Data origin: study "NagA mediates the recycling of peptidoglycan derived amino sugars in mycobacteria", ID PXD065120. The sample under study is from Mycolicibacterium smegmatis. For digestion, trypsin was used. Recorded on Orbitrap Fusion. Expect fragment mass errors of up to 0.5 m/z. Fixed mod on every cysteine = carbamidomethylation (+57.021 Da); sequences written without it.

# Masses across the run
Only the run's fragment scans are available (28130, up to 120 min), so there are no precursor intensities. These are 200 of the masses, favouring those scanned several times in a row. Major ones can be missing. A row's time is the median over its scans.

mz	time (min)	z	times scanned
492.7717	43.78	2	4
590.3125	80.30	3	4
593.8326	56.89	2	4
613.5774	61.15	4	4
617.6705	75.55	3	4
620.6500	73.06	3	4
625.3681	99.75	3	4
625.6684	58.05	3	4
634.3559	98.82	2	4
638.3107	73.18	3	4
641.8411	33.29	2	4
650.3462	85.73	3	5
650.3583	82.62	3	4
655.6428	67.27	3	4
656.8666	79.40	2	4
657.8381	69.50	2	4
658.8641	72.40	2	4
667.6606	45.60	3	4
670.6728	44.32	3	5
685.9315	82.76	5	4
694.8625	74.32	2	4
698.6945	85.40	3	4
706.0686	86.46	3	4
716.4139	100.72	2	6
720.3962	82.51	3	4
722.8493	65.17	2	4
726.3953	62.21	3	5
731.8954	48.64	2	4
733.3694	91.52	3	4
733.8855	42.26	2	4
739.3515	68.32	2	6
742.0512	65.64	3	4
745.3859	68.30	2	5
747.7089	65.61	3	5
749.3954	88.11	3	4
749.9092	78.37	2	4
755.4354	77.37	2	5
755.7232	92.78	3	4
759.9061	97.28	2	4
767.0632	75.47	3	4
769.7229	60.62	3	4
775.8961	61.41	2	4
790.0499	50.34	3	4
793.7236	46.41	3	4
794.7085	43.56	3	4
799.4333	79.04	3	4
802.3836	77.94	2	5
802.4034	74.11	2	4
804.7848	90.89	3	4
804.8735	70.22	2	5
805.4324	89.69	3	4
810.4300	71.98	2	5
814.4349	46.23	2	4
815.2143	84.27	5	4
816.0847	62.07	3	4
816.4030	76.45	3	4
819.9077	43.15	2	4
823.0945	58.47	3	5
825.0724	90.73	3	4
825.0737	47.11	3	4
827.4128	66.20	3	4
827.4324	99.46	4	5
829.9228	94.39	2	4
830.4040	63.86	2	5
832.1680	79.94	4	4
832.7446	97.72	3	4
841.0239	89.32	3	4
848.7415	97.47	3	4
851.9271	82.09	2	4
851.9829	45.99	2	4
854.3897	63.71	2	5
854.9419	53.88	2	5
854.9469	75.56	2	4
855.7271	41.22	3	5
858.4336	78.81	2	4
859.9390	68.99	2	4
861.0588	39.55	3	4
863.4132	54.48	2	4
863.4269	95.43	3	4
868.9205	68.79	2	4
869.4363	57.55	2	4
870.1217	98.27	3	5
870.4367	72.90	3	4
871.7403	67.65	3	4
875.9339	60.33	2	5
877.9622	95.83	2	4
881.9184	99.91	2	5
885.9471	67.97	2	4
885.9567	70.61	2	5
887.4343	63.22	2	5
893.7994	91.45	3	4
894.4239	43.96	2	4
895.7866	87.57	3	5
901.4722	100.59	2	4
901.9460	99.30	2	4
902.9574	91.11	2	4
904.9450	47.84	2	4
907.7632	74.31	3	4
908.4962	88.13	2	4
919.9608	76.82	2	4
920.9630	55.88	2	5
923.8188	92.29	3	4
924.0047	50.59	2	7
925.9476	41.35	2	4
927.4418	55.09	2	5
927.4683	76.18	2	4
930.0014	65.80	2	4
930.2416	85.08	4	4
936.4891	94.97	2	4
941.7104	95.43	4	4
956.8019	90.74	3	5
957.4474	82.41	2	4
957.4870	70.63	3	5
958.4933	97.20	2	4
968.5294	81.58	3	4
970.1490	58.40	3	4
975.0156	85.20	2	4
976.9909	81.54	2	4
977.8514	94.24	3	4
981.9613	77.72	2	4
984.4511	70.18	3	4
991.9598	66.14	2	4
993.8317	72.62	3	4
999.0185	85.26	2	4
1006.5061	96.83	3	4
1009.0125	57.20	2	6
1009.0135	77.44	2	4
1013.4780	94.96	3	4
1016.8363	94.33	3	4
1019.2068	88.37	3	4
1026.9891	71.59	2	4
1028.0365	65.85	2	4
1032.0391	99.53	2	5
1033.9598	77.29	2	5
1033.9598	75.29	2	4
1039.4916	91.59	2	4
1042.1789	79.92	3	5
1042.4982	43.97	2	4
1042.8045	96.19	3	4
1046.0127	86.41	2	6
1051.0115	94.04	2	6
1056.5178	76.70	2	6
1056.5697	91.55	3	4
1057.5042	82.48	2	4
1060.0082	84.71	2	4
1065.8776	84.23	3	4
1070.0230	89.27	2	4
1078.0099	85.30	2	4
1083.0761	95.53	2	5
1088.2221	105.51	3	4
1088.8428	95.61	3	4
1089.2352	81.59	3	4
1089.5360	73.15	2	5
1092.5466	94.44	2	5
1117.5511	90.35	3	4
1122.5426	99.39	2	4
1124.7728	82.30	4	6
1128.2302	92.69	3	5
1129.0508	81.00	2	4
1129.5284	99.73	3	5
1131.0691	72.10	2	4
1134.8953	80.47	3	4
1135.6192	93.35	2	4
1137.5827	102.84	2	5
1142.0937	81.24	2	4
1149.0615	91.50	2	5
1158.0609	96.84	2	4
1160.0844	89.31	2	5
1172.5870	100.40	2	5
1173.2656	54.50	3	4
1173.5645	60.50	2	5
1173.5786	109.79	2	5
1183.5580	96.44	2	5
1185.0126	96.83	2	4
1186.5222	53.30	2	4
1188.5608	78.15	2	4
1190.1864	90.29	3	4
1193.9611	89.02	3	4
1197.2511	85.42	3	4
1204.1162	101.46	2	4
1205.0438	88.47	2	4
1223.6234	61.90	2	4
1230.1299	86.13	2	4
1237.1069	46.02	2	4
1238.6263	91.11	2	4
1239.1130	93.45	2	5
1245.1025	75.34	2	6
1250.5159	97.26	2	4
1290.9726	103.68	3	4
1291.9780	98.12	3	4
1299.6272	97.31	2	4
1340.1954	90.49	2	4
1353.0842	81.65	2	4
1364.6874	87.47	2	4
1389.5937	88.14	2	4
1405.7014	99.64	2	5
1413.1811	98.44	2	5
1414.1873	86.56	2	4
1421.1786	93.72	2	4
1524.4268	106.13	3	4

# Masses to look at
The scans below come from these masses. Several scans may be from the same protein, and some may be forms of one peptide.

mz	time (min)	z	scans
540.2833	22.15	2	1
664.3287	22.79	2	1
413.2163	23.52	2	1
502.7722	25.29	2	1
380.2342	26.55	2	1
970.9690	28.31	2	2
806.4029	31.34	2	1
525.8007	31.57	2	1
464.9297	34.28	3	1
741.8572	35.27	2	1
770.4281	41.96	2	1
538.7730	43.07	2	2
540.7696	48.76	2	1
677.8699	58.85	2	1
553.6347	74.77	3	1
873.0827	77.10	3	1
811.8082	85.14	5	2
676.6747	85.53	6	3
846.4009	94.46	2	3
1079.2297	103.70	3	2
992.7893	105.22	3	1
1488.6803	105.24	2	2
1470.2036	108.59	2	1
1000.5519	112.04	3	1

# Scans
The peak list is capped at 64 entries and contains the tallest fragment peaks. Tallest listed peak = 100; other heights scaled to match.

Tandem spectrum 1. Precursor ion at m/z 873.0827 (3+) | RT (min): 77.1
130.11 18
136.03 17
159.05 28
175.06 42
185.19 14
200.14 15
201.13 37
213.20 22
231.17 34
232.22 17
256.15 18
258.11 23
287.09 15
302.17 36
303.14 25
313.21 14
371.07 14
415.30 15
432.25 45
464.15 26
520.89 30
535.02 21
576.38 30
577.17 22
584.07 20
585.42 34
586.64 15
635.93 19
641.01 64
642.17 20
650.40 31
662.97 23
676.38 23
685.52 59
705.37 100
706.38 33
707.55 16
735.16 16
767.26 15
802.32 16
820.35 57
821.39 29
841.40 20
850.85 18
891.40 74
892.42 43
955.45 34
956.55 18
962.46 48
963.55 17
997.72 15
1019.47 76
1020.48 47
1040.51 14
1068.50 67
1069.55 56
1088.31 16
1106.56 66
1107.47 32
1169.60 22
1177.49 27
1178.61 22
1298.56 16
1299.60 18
Interpretation: AEEQIRDLITEAAASGAADGTDEQR, near certain, 99%
From: PgPepO oligopeptidase Metallo peptidase MEROPS family M13 (MSMEI_0227, I7FCS2)
Assigned peaks: 175.06 y1, 201.13 b2, 302.17 a3, 415.30 y3-NH3, 432.25 y3, 535.02 b9++, 585.42 b10++, 676.38 b12-H2O++, 685.52 b12++, 705.37 y6, 706.38 y6 isotope, 802.32 y7-H2O, 820.35 y7, 821.39 y7 isotope, 891.40 y8, 892.42 y8 isotope, 955.45 b8, 956.55 b8 isotope, 962.46 y9, 963.55 y9 isotope, 1019.47 y10, 1020.48 y10 isotope, 1068.50 b9, 1069.55 b9 isotope, 1106.56 y11, 1107.47 y11 isotope, 1169.60 b10, 1177.49 y12, 1178.61 y12 isotope, 1298.56 b11

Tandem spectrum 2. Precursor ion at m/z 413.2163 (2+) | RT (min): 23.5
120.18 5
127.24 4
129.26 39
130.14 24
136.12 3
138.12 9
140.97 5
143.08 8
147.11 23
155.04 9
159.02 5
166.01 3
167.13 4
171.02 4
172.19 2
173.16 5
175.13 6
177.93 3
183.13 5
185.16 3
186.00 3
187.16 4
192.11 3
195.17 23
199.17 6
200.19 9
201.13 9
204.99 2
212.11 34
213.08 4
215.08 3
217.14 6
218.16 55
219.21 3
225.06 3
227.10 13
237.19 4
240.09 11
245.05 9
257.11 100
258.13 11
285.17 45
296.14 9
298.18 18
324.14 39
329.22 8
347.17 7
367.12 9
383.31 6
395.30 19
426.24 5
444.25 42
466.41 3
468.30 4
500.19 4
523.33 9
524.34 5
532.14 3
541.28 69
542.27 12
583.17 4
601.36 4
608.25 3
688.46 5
Interpretation: HFPPEAK, near certain, 99%
From: PgPepO oligopeptidase Metallo peptidase MEROPS family M13 (MSMEI_0227, I7FCS2)
Assigned peaks: 120.18 imm F, 147.11 y1, 200.19 y2-H2O, 201.13 y2-NH3, 218.16 y2, 240.09 b4++, 257.11 a2, 285.17 b2, 329.22 y3-H2O, 347.17 y3, 426.24 y4-H2O, 444.25 y4, 523.33 y5-H2O, 541.28 y5, 542.27 y5 isotope, 608.25 b5, 688.46 y6

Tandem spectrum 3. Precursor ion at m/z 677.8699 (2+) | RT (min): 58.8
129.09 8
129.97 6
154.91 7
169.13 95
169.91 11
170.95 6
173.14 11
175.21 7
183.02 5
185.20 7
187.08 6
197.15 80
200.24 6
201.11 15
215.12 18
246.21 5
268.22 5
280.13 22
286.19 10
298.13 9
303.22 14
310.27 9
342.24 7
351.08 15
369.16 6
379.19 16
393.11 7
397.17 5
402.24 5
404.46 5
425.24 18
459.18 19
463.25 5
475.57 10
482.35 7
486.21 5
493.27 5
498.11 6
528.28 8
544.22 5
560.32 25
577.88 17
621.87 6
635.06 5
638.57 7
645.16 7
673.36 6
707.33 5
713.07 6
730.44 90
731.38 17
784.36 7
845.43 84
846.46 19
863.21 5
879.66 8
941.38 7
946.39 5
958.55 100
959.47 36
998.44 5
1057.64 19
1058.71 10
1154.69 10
Interpretation: EAPVIDGLTGVQR, near certain, 99%
From: PgPepO oligopeptidase Metallo peptidase MEROPS family M13 (MSMEI_0227, I7FCS2)
Assigned peaks: 173.14 a2, 175.21 y1, 183.02 b2-H2O, 201.11 b2, 280.13 b3-H2O, 286.19 y2-NH3, 298.13 b3, 303.22 y2, 369.16 a4, 379.19 b4-H2O, 397.17 b4, 402.24 y3, 459.18 y4, 482.35 a5, 493.27 b5-NH3, 560.32 y5, 577.88 y11++, 673.36 y6, 730.44 y7, 731.38 y7 isotope, 845.43 y8, 846.46 y8 isotope, 958.55 y9, 959.47 y9 isotope, 1057.64 y10, 1058.71 y10 isotope, 1154.69 y11

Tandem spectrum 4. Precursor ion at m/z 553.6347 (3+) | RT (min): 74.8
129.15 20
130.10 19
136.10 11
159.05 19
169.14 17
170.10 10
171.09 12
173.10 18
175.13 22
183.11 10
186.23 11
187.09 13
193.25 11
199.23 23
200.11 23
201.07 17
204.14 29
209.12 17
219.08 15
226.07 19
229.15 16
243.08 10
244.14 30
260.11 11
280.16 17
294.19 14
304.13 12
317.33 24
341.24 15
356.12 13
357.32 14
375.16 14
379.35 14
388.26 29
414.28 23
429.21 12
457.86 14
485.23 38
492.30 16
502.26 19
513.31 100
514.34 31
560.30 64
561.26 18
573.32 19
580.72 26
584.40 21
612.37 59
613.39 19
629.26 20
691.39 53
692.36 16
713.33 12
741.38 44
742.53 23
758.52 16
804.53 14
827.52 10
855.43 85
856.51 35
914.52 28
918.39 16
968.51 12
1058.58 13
Interpretation: RAVSVVENLMGDALGK, near certain, 99%
From: PgPepO oligopeptidase Metallo peptidase MEROPS family M13 (MSMEI_0227, I7FCS2)
Assigned peaks: 129.15 a1 or y1-H2O, 187.09 y2-NH3, 200.11 a2, 204.14 y2, 317.33 y3, 388.26 y4, 414.28 b4, 485.23 b9++ or y5-H2O, 513.31 b5, 514.34 b5 isotope, 560.30 y6, 561.26 y6 isotope, 584.40 a6, 612.37 b6, 613.39 b6 isotope, 691.39 y7, 692.36 y7 isotope, 741.38 b7, 742.53 b7 isotope, 804.53 y8, 855.43 b8, 856.51 b8 isotope, 918.39 y9, 968.51 b9

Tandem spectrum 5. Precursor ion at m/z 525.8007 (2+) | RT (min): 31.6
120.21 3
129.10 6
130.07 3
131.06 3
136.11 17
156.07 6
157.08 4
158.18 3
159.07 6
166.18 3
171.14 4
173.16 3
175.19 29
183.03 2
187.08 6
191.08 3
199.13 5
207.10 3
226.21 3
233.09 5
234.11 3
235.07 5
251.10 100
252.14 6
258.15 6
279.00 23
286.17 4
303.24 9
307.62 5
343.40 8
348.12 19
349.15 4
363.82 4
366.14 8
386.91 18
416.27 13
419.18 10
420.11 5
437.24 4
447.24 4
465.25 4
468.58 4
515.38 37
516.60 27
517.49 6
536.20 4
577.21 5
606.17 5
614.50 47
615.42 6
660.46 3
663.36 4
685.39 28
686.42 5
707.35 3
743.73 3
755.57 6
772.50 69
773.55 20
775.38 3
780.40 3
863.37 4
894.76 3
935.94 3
Interpretation: DYSAVVIKR, near certain, 99%
From: PgPepO oligopeptidase Metallo peptidase MEROPS family M13 (MSMEI_0227, I7FCS2)
Assigned peaks: 136.11 imm Y, 175.19 y1, 251.10 a2, 258.15 y4++, 279.00 b2, 286.17 y2-NH3, 303.24 y2, 343.40 y6++, 348.12 b3-H2O, 366.14 b3, 386.91 y7++, 416.27 y3, 419.18 b4-H2O, 437.24 b4, 515.38 y4, 536.20 b5, 614.50 y5, 615.42 y5 isotope, 685.39 y6, 686.42 y6 isotope, 755.57 y7-NH3, 772.50 y7, 773.55 y7 isotope

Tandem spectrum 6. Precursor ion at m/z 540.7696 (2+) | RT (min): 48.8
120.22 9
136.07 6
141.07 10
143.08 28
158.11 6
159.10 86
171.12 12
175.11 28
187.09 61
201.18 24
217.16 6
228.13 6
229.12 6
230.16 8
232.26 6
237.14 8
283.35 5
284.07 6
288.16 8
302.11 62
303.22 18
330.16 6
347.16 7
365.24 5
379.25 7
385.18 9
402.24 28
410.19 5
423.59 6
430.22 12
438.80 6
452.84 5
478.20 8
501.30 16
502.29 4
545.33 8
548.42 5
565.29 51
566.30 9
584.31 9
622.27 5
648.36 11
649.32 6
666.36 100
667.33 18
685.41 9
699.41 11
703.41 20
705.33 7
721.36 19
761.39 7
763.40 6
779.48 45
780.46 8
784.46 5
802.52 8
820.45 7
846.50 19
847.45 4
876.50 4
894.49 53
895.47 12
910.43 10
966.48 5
Interpretation: DADLTYNLR, near certain, 99%
From: PgPepO oligopeptidase Metallo peptidase MEROPS family M13 (MSMEI_0227, I7FCS2)
Assigned peaks: 136.07 imm Y, 158.11 y1-NH3, 159.10 a2, 175.11 y1, 187.09 b2, 283.35 y4++, 284.07 b3-H2O, 288.16 y2, 302.11 b3, 385.18 y3-NH3, 402.24 y3, 565.29 y4, 566.30 y4 isotope, 648.36 y5-H2O, 666.36 y5, 667.33 y5 isotope, 761.39 y6-H2O, 779.48 y6, 780.46 y6 isotope, 876.50 y7-H2O, 894.49 y7, 895.47 y7 isotope

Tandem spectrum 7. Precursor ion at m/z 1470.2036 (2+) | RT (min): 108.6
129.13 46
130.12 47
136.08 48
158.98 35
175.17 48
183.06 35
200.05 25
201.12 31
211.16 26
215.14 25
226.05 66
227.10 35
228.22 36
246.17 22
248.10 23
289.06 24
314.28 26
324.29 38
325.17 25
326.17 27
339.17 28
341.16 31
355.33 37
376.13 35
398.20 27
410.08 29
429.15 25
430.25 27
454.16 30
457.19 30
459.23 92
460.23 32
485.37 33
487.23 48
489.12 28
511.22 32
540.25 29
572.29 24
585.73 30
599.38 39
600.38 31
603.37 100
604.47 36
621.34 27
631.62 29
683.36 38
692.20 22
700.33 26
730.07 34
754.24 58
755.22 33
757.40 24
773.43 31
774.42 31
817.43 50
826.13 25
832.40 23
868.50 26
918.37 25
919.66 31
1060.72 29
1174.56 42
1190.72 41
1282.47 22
Interpretation: QPDYLTAFAGLWASEDLEDWKAWAR, very likely, 90%
From: PgPepO oligopeptidase Metallo peptidase MEROPS family M13 (MSMEI_0227, I7FCS2)
Assigned peaks: 136.08 imm Y, 158.98 imm W, 175.17 y1, 226.05 b2, 228.22 y2-H2O, 246.17 y2, 341.16 b3, 487.23 b4-NH3, 700.33 b6-H2O, 817.43 y6, 918.37 b8-H2O, 1174.56 y9

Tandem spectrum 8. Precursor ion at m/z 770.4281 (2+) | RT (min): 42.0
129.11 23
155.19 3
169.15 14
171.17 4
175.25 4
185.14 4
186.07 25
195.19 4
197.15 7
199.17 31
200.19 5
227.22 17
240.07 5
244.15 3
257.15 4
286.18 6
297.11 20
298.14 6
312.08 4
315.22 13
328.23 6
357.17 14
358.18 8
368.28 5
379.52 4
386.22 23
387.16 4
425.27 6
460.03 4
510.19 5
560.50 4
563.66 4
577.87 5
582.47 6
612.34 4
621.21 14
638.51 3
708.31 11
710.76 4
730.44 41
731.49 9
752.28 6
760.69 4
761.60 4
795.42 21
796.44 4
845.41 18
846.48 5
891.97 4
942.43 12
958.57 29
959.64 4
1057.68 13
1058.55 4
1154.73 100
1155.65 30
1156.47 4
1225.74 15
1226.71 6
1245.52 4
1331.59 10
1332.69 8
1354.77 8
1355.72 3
Against scan 3, this peptide measures about 185.12 Da heavier. Shared peaks include scan 3's y1, y5, y7, y8, y9, y10, y11 and y11++. Shifted by that mass: scan 3's b2 to 386.22 (b4 here), b4 to 582.47 (b6 here).
Interpretation: GKEAPVIDGLTGVQR, near certain, 99%
From: PgPepO oligopeptidase Metallo peptidase MEROPS family M13 (MSMEI_0227, I7FCS2)
Assigned peaks: 169.15 b2-NH3, 175.25 y1, 186.07 b2, 286.18 y2-NH3, 297.11 b3-H2O, 315.22 b3, 368.28 b4-H2O, 386.22 b4, 387.16 b4 isotope, 560.50 y5, 577.87 y11++, 582.47 b6, 730.44 y7, 731.49 y7 isotope, 845.41 y8, 846.48 y8 isotope, 958.57 y9, 959.64 y9 isotope, 1057.68 y10, 1058.55 y10 isotope, 1154.73 y11, 1155.65 y11 isotope, 1225.74 y12, 1226.71 y12 isotope, 1354.77 y13, 1355.72 y13 isotope

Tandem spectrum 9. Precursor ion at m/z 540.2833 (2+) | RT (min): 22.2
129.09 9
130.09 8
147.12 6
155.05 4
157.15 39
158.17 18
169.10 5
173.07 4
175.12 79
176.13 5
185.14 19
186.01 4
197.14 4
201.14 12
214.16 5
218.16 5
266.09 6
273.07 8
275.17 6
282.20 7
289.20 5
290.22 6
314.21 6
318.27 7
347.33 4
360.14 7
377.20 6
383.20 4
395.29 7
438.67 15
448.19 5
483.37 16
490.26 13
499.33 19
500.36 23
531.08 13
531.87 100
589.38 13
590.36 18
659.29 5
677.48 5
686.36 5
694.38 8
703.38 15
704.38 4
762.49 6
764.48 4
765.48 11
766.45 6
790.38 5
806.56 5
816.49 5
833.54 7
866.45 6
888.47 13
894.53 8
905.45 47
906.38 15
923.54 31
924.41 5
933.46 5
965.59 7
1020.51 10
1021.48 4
Interpretation: RGYIVNSDR, near certain, 99%
From: PgPepO oligopeptidase Metallo peptidase MEROPS family M13 (MSMEI_0227, I7FCS2)
Assigned peaks: 129.09 a1, 157.15 y1-H2O, 175.12 y1, 197.14 b2-NH3, 214.16 b2, 273.07 y2-NH3, 290.22 y2, 490.26 b4, 531.08 parent-H2O++, 589.38 b5, 590.36 y5, 703.38 y6 or b6, 790.38 b7, 866.45 y7, 888.47 b8-NH3, 905.45 b8, 906.38 b8 isotope, 923.54 y8, 924.41 y8 isotope

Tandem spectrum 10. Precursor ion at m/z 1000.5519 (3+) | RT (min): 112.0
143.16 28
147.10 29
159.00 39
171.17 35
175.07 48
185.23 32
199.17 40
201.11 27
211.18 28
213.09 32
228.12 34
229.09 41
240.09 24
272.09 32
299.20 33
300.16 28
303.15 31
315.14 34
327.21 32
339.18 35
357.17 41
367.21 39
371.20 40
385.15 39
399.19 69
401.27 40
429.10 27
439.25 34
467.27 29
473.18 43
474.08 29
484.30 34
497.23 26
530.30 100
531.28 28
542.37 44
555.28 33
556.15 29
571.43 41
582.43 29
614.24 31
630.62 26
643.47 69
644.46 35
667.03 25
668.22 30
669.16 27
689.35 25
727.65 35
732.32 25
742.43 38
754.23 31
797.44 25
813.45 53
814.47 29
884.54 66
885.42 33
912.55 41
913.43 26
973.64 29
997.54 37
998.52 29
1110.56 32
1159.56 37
Interpretation: GLQPLLDELALIDAAPDADALAAVLGGLQR, very likely, 90%
From: PgPepO oligopeptidase Metallo peptidase MEROPS family M13 (MSMEI_0227, I7FCS2)
Assigned peaks: 143.16 a2, 171.17 b2, 175.07 y1, 299.20 b3, 303.15 y2, 473.18 y4, 530.30 y5, 531.28 y5 isotope, 582.43 b11++, 643.47 y6, 644.46 y6 isotope, 742.43 y7, 813.45 y8, 814.47 y8 isotope, 884.54 y9, 885.42 y9 isotope, 997.54 y10, 998.52 y10 isotope

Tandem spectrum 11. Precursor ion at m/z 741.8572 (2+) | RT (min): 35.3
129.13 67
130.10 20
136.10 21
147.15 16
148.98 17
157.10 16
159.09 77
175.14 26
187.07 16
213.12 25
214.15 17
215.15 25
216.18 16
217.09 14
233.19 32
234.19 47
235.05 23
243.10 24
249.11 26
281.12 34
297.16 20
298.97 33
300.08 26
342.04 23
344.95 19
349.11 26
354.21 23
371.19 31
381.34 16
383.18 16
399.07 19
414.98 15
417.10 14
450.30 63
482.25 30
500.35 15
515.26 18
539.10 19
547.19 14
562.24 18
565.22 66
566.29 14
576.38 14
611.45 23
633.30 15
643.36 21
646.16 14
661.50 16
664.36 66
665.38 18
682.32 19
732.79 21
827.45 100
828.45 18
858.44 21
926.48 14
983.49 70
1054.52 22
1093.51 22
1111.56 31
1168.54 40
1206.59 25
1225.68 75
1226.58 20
Interpretation: TGVGGGAGVYVDTDSK, near certain, 99%
From: PgPepO oligopeptidase Metallo peptidase MEROPS family M13 (MSMEI_0227, I7FCS2)
Assigned peaks: 129.13 y1-H2O, 136.10 imm Y, 147.15 y1, 159.09 b2, 234.19 y2, 297.16 b4-H2O, 349.11 y3, 354.21 b5-H2O, 450.30 y4, 482.25 b7-H2O, 500.35 b7, 565.22 y5, 566.29 y5 isotope, 664.36 y6, 665.38 y6 isotope, 732.79 parent-H2O++, 827.45 y7, 828.45 y7 isotope, 926.48 y8, 983.49 y9, 1054.52 y10, 1093.51 y11-H2O, 1111.56 y11, 1168.54 y12, 1225.68 y13, 1226.58 y13 isotope

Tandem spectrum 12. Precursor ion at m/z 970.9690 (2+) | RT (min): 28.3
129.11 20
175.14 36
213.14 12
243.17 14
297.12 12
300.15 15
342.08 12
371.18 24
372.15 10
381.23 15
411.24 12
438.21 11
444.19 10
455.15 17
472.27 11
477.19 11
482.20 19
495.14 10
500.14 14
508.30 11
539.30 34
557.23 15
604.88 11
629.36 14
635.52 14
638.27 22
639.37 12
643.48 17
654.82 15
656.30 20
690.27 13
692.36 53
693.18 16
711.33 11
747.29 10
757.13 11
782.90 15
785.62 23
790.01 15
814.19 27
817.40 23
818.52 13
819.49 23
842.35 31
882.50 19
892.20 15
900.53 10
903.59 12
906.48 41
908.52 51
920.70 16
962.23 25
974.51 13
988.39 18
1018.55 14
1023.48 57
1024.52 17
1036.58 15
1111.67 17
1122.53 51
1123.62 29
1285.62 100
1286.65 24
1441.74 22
Against scan 11, the neutral mass is about 458.22 Da heavier. Recurring here: scan 11's b7. Moved by the same mass: that scan's y2 to 692.36 (y6 here), y4 to 908.52 (y8 here), y5 to 1023.48 (y9 here), y6 to 1122.53 (y10 here), y7 to 1285.62 (y11 here).
Interpretation: TGVGGGAGVYVDTDSKNSTR, near certain, 99%
From: PgPepO oligopeptidase Metallo peptidase MEROPS family M13 (MSMEI_0227, I7FCS2)
Assigned peaks: 175.14 y1, 297.12 b4-H2O, 411.24 b6-H2O, 472.27 a7, 477.19 y4, 482.20 b7-H2O, 500.14 b7, 539.30 b8-H2O, 557.23 b8, 638.27 b9-H2O, 639.37 b9-H2O isotope, 643.48 y11++, 656.30 b9, 692.36 y6, 693.18 y6 isotope, 757.13 y14++, 785.62 y15++, 790.01 b17++, 814.19 y16++, 819.49 b10, 842.35 y17++, 892.20 y18++, 900.53 b11-H2O, 908.52 y8, 920.70 y19++, 962.23 parent-H2O++, 1023.48 y9, 1024.52 y9 isotope, 1122.53 y10, 1123.62 y10 isotope, 1285.62 y11, 1286.65 y11 isotope, 1441.74 y13

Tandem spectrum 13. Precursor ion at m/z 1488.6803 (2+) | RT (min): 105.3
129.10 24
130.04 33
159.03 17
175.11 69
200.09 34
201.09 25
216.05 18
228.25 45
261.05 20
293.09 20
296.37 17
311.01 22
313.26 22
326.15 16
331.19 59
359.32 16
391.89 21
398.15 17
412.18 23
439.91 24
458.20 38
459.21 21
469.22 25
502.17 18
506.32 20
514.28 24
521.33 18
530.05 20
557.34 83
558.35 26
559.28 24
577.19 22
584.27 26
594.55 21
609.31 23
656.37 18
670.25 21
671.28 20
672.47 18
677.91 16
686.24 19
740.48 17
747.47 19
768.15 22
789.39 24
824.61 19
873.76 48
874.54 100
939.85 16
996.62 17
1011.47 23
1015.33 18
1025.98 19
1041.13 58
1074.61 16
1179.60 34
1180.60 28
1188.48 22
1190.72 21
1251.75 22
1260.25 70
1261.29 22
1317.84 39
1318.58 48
Interpretation: NIDDFYEAFDVTENDELFLEPERR, very likely, 90%
From: PgPepO oligopeptidase Metallo peptidase MEROPS family M13 (MSMEI_0227, I7FCS2)
Assigned peaks: 175.11 y1, 200.09 a2, 228.25 b2, 313.26 y2-H2O, 326.15 b3-NH3, 331.19 y2, 458.20 b4, 557.34 y4, 558.35 y4 isotope, 577.19 a5, 686.24 y5, 824.61 y13++, 873.76 y14++, 1260.25 y20++, 1317.84 y21++

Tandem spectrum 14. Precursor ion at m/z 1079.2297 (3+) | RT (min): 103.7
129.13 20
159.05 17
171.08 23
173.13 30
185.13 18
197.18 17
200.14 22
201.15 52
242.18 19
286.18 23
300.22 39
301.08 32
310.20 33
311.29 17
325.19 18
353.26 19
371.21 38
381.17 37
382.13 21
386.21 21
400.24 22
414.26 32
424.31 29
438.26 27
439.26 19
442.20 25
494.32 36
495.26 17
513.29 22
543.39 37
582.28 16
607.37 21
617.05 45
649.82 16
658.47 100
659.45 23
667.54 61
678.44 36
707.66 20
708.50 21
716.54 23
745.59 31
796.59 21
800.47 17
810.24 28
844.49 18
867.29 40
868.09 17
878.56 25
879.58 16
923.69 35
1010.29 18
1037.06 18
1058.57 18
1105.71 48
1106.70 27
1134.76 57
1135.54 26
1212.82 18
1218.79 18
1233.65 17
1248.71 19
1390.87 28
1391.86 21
Interpretation: GLDPSHHVNGAFTVGENIGDLGGLSIALLAYK, near certain, 99%
From: PgPepO oligopeptidase Metallo peptidase MEROPS family M13 (MSMEI_0227, I7FCS2)
Assigned peaks: 129.13 y1-H2O, 171.08 b2, 286.18 b3, 310.20 y2, 381.17 y3, 494.32 y4, 543.39 b11++, 607.37 y5, 617.05 b12++, 667.54 b13++ or y13++, 678.44 y6, 745.59 b15++, 800.47 y16-H2O++, 867.29 b17++, 878.56 y8, 879.58 y8 isotope, 923.69 b18++, 1105.71 y11, 1106.70 y11 isotope, 1218.79 y12, 1390.87 y14, 1391.86 y14 isotope

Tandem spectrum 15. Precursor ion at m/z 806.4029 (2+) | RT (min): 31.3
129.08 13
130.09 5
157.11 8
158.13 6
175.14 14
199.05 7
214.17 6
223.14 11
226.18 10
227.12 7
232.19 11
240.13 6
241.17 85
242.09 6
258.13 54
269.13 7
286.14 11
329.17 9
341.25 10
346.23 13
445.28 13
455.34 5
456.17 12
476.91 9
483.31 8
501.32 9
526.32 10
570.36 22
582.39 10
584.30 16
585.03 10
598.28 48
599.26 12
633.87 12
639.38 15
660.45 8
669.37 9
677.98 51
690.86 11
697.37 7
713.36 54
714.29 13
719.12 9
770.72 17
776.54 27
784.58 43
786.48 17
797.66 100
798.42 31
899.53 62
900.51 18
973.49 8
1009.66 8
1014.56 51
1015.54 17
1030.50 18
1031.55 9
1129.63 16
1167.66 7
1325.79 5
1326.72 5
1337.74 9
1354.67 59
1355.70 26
Interpretation: TRPQDDLFGHVNGR, near certain, 99%
From: PgPepO oligopeptidase Metallo peptidase MEROPS family M13 (MSMEI_0227, I7FCS2)
Assigned peaks: 157.11 y1-H2O, 175.14 y1, 214.17 y2-H2O, 232.19 y2, 240.13 b2-H2O, 241.17 b2-NH3, 258.13 b2, 329.17 y3-NH3, 346.23 y3, 445.28 y4, 455.34 a4, 483.31 b4, 570.36 a5, 582.39 y5, 584.30 b10++, 598.28 b5, 599.26 b5 isotope, 633.87 b11++, 639.38 y6, 677.98 y12++, 690.86 b12++, 713.36 b6, 714.29 b6 isotope, 786.48 y7, 797.66 parent-H2O++, 899.53 y8, 900.51 y8 isotope, 973.49 b8, 1014.56 y9, 1015.54 y9 isotope, 1030.50 b9, 1031.55 b9 isotope, 1129.63 y10, 1167.66 b10, 1337.74 y12-NH3, 1354.67 y12, 1355.70 y12 isotope

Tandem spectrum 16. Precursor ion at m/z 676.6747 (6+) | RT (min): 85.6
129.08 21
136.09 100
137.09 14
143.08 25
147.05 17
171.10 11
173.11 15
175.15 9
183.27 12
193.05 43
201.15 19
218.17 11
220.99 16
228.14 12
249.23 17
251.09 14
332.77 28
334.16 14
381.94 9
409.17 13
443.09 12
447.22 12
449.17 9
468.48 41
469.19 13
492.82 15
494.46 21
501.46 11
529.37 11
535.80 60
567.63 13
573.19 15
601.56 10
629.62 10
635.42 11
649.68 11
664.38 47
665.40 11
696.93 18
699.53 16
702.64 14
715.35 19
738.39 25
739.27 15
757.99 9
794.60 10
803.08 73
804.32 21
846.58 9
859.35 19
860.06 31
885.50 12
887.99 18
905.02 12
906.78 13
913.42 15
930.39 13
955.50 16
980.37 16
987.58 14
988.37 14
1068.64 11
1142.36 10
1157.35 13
Interpretation: YLLHMGQSGIGLPDESYFRDEQHAEILAGYPVHIAK, very likely, 90%
From: PgPepO oligopeptidase Metallo peptidase MEROPS family M13 (MSMEI_0227, I7FCS2)
Assigned peaks: 129.08 y1-H2O, 136.09 imm Y, 147.05 y1, 218.17 y2, 249.23 a2, 332.77 y6++, 468.48 y4, 494.46 b9++, 664.38 y6, 665.40 y6 isotope, 715.35 b6, 913.42 b8-NH3, 930.39 b8, 955.50 y9, 987.58 b9, 1068.64 y10

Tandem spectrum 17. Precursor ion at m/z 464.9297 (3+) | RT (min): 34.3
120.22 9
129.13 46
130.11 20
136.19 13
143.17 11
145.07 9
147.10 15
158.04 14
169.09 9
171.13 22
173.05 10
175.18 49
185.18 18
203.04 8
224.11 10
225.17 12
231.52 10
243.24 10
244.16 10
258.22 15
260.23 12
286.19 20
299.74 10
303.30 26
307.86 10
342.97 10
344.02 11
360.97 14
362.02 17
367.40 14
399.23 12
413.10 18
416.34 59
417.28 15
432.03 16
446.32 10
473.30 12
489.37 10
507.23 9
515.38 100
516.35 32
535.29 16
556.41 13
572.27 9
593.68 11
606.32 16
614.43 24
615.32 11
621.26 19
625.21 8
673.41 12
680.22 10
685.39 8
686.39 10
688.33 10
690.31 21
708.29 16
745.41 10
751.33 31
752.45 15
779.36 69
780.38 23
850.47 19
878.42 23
Against scan 5, this peptide measures about 342.18 Da heavier. Recurring here: scan 5's y1, y2, y3, y4, y5 and y6. Moved by the same mass: that scan's b2 to 621.26 (b4 here), b3 to 708.29 (b5 here), b4 to 779.36 (b6 here), b5 to 878.42 (b7 here).
Interpretation: WRDYSAVVIKR, near certain, 99%
From: PgPepO oligopeptidase Metallo peptidase MEROPS family M13 (MSMEI_0227, I7FCS2)
Assigned peaks: 136.19 imm Y, 175.18 y1, 258.22 y4++ or y7+++, 286.19 y2-NH3, 303.30 y2, 307.86 y5++, 416.34 y3, 417.28 y3 isotope, 489.37 b8++, 515.38 y4, 516.35 y4 isotope, 614.43 y5, 615.32 y5 isotope, 621.26 b4, 685.39 y6, 690.31 b5-H2O, 708.29 b5, 779.36 b6, 780.38 b6 isotope, 878.42 b7

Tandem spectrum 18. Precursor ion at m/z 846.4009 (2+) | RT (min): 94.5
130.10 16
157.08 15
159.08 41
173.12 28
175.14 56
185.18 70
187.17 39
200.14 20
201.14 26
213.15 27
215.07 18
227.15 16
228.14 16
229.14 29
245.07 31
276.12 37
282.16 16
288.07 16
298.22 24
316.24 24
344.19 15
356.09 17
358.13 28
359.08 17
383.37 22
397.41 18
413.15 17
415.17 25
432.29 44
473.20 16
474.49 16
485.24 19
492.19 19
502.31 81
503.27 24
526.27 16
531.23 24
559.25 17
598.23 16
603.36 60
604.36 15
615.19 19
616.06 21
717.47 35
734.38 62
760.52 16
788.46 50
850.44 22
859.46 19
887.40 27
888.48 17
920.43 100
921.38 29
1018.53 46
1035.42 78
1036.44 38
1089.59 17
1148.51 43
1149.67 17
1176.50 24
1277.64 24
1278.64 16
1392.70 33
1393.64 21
Interpretation: VSIDELDWMTPETR, near certain, 99%
From: PgPepO oligopeptidase Metallo peptidase MEROPS family M13 (MSMEI_0227, I7FCS2)
Assigned peaks: 157.08 y1-H2O, 159.08 imm W, 175.14 y1, 187.17 b2, 276.12 y2, 282.16 b3-H2O, 415.17 b4, 485.24 y4-NH3, 502.31 y4, 503.27 y4 isotope, 526.27 b5-H2O, 603.36 y5, 604.36 y5 isotope, 734.38 y6, 920.43 y7, 921.38 y7 isotope, 1035.42 y8, 1036.44 y8 isotope, 1089.59 b9, 1148.51 y9, 1149.67 y9 isotope, 1277.64 y10, 1278.64 y10 isotope, 1392.70 y11, 1393.64 y11 isotope

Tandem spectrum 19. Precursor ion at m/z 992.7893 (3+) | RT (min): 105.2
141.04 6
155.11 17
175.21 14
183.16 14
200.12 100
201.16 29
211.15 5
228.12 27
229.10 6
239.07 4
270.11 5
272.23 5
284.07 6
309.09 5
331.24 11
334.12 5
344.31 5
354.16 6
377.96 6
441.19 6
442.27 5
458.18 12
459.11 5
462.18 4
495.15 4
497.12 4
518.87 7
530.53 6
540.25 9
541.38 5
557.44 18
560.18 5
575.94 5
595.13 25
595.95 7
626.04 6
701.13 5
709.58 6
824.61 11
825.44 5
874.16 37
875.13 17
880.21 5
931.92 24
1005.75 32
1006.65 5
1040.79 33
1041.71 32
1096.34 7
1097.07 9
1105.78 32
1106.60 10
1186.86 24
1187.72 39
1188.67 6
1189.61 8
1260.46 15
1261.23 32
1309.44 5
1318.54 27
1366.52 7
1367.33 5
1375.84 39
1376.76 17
Same neutral mass as scan 13, in a different charge state and at about the same time. The peaks in common include that scan's b2, b4, y1, y2, y4, y13++, y14++ and y20++.
Interpretation: NIDDFYEAFDVTENDELFLEPERR, near certain, 99%
From: PgPepO oligopeptidase Metallo peptidase MEROPS family M13 (MSMEI_0227, I7FCS2)
Assigned peaks: 175.21 y1, 200.12 a2, 211.15 b2-NH3, 228.12 b2, 331.24 y2, 441.19 b4-NH3, 458.18 b4, 459.11 b4 isotope, 530.53 y8++, 540.25 y4-NH3, 557.44 y4, 595.13 y9++, 709.58 y11++, 824.61 y13++, 874.16 y14++, 931.92 y15++, 1040.79 y17++, 1186.86 y19++, 1260.46 y20++

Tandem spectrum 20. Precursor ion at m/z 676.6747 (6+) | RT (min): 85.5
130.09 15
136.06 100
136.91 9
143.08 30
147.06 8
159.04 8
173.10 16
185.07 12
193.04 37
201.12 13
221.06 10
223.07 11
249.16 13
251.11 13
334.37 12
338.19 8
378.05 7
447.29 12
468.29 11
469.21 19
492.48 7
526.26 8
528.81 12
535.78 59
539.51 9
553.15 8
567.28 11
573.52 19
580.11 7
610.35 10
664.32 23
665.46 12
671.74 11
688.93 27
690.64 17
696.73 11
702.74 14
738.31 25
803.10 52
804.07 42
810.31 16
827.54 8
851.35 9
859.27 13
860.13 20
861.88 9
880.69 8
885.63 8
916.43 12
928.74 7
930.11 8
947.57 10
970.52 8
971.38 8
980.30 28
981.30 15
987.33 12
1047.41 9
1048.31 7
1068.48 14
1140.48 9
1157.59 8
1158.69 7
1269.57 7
Same precursor as scan 16 and at about the same time. Shared peaks include scan 16's b9, y1, y4, y6 and y10.
Interpretation: YLLHMGQSGIGLPDESYFRDEQHAEILAGYPVHIAK, very likely, 90%
From: PgPepO oligopeptidase Metallo peptidase MEROPS family M13 (MSMEI_0227, I7FCS2)
Assigned peaks: 130.09 y1-NH3, 136.06 imm Y, 147.06 y1, 201.12 y2-NH3, 249.16 a2, 468.29 y4, 567.28 y5, 664.32 y6, 665.46 y6 isotope, 827.54 y7, 970.52 b9-NH3, 987.33 b9, 1068.48 y10, 1140.48 b20++ or b11-NH3, 1157.59 b11, 1158.69 b11 isotope, 1269.57 b22++

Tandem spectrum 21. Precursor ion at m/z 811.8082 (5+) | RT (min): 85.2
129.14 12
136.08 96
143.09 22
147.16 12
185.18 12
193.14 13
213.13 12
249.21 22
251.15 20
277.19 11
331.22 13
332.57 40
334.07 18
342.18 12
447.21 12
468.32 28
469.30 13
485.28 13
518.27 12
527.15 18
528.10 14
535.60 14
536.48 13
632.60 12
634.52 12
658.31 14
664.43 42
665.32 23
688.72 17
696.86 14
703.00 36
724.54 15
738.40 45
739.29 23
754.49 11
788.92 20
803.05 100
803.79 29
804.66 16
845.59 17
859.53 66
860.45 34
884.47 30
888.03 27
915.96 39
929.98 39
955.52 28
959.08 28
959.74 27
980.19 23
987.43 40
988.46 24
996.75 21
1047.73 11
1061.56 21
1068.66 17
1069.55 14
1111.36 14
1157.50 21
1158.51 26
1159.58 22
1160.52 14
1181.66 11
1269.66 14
The same neutral mass as scan 16, in a different charge state and at about the same time. Shared peaks include that scan's b9, y1, y4, y6, y6++, y9 and y10.
Interpretation: YLLHMGQSGIGLPDESYFRDEQHAEILAGYPVHIAK, very likely, 90%
From: PgPepO oligopeptidase Metallo peptidase MEROPS family M13 (MSMEI_0227, I7FCS2)
Assigned peaks: 136.08 imm Y, 147.16 y1, 249.21 a2, 277.19 b2, 331.22 y3, 332.57 y6++, 468.32 y4, 527.15 b4, 658.31 b5, 664.43 y6, 665.32 y6 isotope, 884.47 y8, 915.96 b24+++, 955.52 y9, 959.08 b25+++, 987.43 b9, 988.46 b9 isotope, 1068.66 y10, 1069.55 y10 isotope, 1157.50 b11, 1181.66 y11

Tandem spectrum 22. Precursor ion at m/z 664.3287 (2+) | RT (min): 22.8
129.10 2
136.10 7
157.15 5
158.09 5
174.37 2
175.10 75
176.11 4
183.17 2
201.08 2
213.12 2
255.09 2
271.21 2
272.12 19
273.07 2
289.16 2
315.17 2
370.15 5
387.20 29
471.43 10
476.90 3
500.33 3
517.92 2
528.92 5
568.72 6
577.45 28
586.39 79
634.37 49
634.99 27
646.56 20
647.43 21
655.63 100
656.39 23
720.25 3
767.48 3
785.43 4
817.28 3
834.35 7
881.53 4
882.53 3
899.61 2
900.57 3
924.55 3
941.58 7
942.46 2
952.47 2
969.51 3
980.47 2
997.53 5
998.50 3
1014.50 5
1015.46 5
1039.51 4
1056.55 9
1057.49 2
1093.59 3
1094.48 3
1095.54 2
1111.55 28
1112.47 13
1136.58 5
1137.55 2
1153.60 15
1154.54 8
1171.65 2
Interpretation: RDDLYGNYRR, near certain, 99%
From: PgPepO oligopeptidase Metallo peptidase MEROPS family M13 (MSMEI_0227, I7FCS2)
Assigned peaks: 129.10 a1, 136.10 imm Y, 157.15 y1-H2O, 158.09 y1-NH3, 175.10 y1, 255.09 b2-NH3, 272.12 b2, 370.15 b3-NH3, 387.20 b3, 471.43 y7++, 500.33 b4, 528.92 y8++, 577.45 b9++ or y9-H2O++, 586.39 y9++, 647.43 y5-H2O, 655.63 parent-H2O++, 720.25 b6, 817.28 b7-NH3, 834.35 b7, 924.55 y7-NH3, 941.58 y7, 942.46 y7 isotope, 969.51 a8, 980.47 b8-NH3, 997.53 b8, 998.50 b8 isotope, 1039.51 y8-NH3, 1056.55 y8, 1057.49 y8 isotope, 1136.58 b9-NH3, 1137.55 b9-NH3 isotope, 1153.60 b9, 1171.65 y9

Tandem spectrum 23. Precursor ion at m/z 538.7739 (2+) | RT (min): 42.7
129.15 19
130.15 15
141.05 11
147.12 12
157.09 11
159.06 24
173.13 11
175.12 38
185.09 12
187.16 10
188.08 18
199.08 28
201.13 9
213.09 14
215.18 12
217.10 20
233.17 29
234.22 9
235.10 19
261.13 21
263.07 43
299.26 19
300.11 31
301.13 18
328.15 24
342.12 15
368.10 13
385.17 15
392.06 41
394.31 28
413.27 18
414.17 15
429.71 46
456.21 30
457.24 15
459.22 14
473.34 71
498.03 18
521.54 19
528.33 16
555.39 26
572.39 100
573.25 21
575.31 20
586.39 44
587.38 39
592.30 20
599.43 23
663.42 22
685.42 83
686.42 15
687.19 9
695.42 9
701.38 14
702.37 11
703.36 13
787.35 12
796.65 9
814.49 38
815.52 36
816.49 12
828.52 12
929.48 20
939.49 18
Interpretation: M[Oxidation]DELVANLR, near certain, 99%
From: PgPepO oligopeptidase Metallo peptidase MEROPS family M13 (MSMEI_0227, I7FCS2)
Assigned peaks: 157.09 y1-H2O, 175.12 y1, 235.10 a2, 263.07 b2, 385.17 y3-NH3, 392.06 b3, 456.21 y4-NH3 or y8-H2O++, 473.34 y4, 572.39 y5, 573.25 y5 isotope, 685.42 y6, 686.42 y6 isotope, 814.49 y7, 929.48 y8

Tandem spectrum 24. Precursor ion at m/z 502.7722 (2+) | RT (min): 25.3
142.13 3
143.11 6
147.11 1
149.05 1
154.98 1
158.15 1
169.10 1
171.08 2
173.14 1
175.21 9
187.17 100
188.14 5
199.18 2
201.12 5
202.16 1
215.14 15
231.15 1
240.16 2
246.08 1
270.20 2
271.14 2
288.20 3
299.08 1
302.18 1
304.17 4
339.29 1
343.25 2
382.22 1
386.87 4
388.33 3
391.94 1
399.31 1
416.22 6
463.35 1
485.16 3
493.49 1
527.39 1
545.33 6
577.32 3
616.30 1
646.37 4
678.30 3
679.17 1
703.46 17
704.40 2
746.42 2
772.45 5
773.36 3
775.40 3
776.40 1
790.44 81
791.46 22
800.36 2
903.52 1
Interpretation: TLSGTEQIR, near certain, 99%
From: PgPepO oligopeptidase Metallo peptidase MEROPS family M13 (MSMEI_0227, I7FCS2)
Assigned peaks: 175.21 y1, 187.17 a2, 215.14 b2, 288.20 y2, 416.22 y3, 545.33 y4, 646.37 y5, 703.46 y6, 704.40 y6 isotope, 772.45 y7-H2O, 790.44 y7, 791.46 y7 isotope

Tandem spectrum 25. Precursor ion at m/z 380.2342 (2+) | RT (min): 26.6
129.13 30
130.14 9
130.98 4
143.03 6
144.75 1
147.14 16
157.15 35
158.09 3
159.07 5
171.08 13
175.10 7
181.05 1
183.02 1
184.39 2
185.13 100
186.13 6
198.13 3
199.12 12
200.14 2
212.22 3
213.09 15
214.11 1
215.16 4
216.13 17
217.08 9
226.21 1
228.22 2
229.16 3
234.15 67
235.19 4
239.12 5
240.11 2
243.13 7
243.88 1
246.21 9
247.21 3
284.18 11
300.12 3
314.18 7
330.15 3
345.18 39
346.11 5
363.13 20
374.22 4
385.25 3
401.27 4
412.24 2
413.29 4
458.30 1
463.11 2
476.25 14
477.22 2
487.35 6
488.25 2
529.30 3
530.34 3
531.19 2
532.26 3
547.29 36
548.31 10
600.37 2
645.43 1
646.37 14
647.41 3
Interpretation: IVALESK, near certain, 99%
From: PgPepO oligopeptidase Metallo peptidase MEROPS family M13 (MSMEI_0227, I7FCS2)
Assigned peaks: 129.13 y1-H2O, 147.14 y1, 185.13 a2, 213.09 b2, 216.13 y2-H2O, 234.15 y2, 284.18 b3, 345.18 y3-H2O, 363.13 y3, 476.25 y4, 477.22 y4 isotope, 529.30 y5-H2O, 530.34 y5-NH3, 547.29 y5, 548.31 y5 isotope, 646.37 y6, 647.41 y6 isotope

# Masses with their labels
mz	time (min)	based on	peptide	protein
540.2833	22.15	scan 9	RGYIVNSDR	PgPepO oligopeptidase Metallo peptidase MEROPS family M13 (I7FCS2)
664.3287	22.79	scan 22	RDDLYGNYRR	PgPepO oligopeptidase Metallo peptidase MEROPS family M13 (I7FCS2)
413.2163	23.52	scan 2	HFPPEAK	PgPepO oligopeptidase Metallo peptidase MEROPS family M13 (I7FCS2)
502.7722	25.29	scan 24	TLSGTEQIR	PgPepO oligopeptidase Metallo peptidase MEROPS family M13 (I7FCS2)
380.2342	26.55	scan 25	IVALESK	PgPepO oligopeptidase Metallo peptidase MEROPS family M13 (I7FCS2)
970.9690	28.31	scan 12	TGVGGGAGVYVDTDSKNSTR	PgPepO oligopeptidase Metallo peptidase MEROPS family M13 (I7FCS2)
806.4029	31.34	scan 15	TRPQDDLFGHVNGR	PgPepO oligopeptidase Metallo peptidase MEROPS family M13 (I7FCS2)
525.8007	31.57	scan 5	DYSAVVIKR	PgPepO oligopeptidase Metallo peptidase MEROPS family M13 (I7FCS2)
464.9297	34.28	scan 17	WRDYSAVVIKR	PgPepO oligopeptidase Metallo peptidase MEROPS family M13 (I7FCS2)
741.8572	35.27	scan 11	TGVGGGAGVYVDTDSK	PgPepO oligopeptidase Metallo peptidase MEROPS family M13 (I7FCS2)
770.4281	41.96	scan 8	GKEAPVIDGLTGVQR	PgPepO oligopeptidase Metallo peptidase MEROPS family M13 (I7FCS2)
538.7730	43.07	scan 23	M[Oxidation]DELVANLR	PgPepO oligopeptidase Metallo peptidase MEROPS family M13 (I7FCS2)
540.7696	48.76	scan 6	DADLTYNLR	PgPepO oligopeptidase Metallo peptidase MEROPS family M13 (I7FCS2)
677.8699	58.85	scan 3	EAPVIDGLTGVQR	PgPepO oligopeptidase Metallo peptidase MEROPS family M13 (I7FCS2)
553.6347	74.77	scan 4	RAVSVVENLMGDALGK	PgPepO oligopeptidase Metallo peptidase MEROPS family M13 (I7FCS2)
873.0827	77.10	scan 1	AEEQIRDLITEAAASGAADGTDEQR	PgPepO oligopeptidase Metallo peptidase MEROPS family M13 (I7FCS2)
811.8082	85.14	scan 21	YLLHMGQSGIGLPDESYFRDEQHAEILAGYPVHIAK	PgPepO oligopeptidase Metallo peptidase MEROPS family M13 (I7FCS2)
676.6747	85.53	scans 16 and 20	YLLHMGQSGIGLPDESYFRDEQHAEILAGYPVHIAK	PgPepO oligopeptidase Metallo peptidase MEROPS family M13 (I7FCS2)
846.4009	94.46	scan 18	VSIDELDWMTPETR	PgPepO oligopeptidase Metallo peptidase MEROPS family M13 (I7FCS2)
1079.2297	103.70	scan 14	GLDPSHHVNGAFTVGENIGDLGGLSIALLAYK	PgPepO oligopeptidase Metallo peptidase MEROPS family M13 (I7FCS2)
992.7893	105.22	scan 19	NIDDFYEAFDVTENDELFLEPERR	PgPepO oligopeptidase Metallo peptidase MEROPS family M13 (I7FCS2)
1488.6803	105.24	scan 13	NIDDFYEAFDVTENDELFLEPERR	PgPepO oligopeptidase Metallo peptidase MEROPS family M13 (I7FCS2)
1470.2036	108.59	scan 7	QPDYLTAFAGLWASEDLEDWKAWAR	PgPepO oligopeptidase Metallo peptidase MEROPS family M13 (I7FCS2)
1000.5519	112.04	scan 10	GLQPLLDELALIDAAPDADALAAVLGGLQR	PgPepO oligopeptidase Metallo peptidase MEROPS family M13 (I7FCS2)

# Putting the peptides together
- Scans 1, 2, 3, 4, 5, 6, 7, 8, 9, 10, 11, 12, 13, 14, 15, 16, 17, 18, 19, 20, 21, 22, 23, 24 and 25: 22 peptides of PgPepO oligopeptidase Metallo peptidase MEROPS family M13 (MSMEI_0227, I7FCS2). These scans cover residues 27-40, 64-88, 106-191, 208-214, 227-235, 270-294, 320-328, 333-348, 354-360, 363-371, 376-389, 409-436, 548-579, 584-598 and 638-661 of its 666 residues.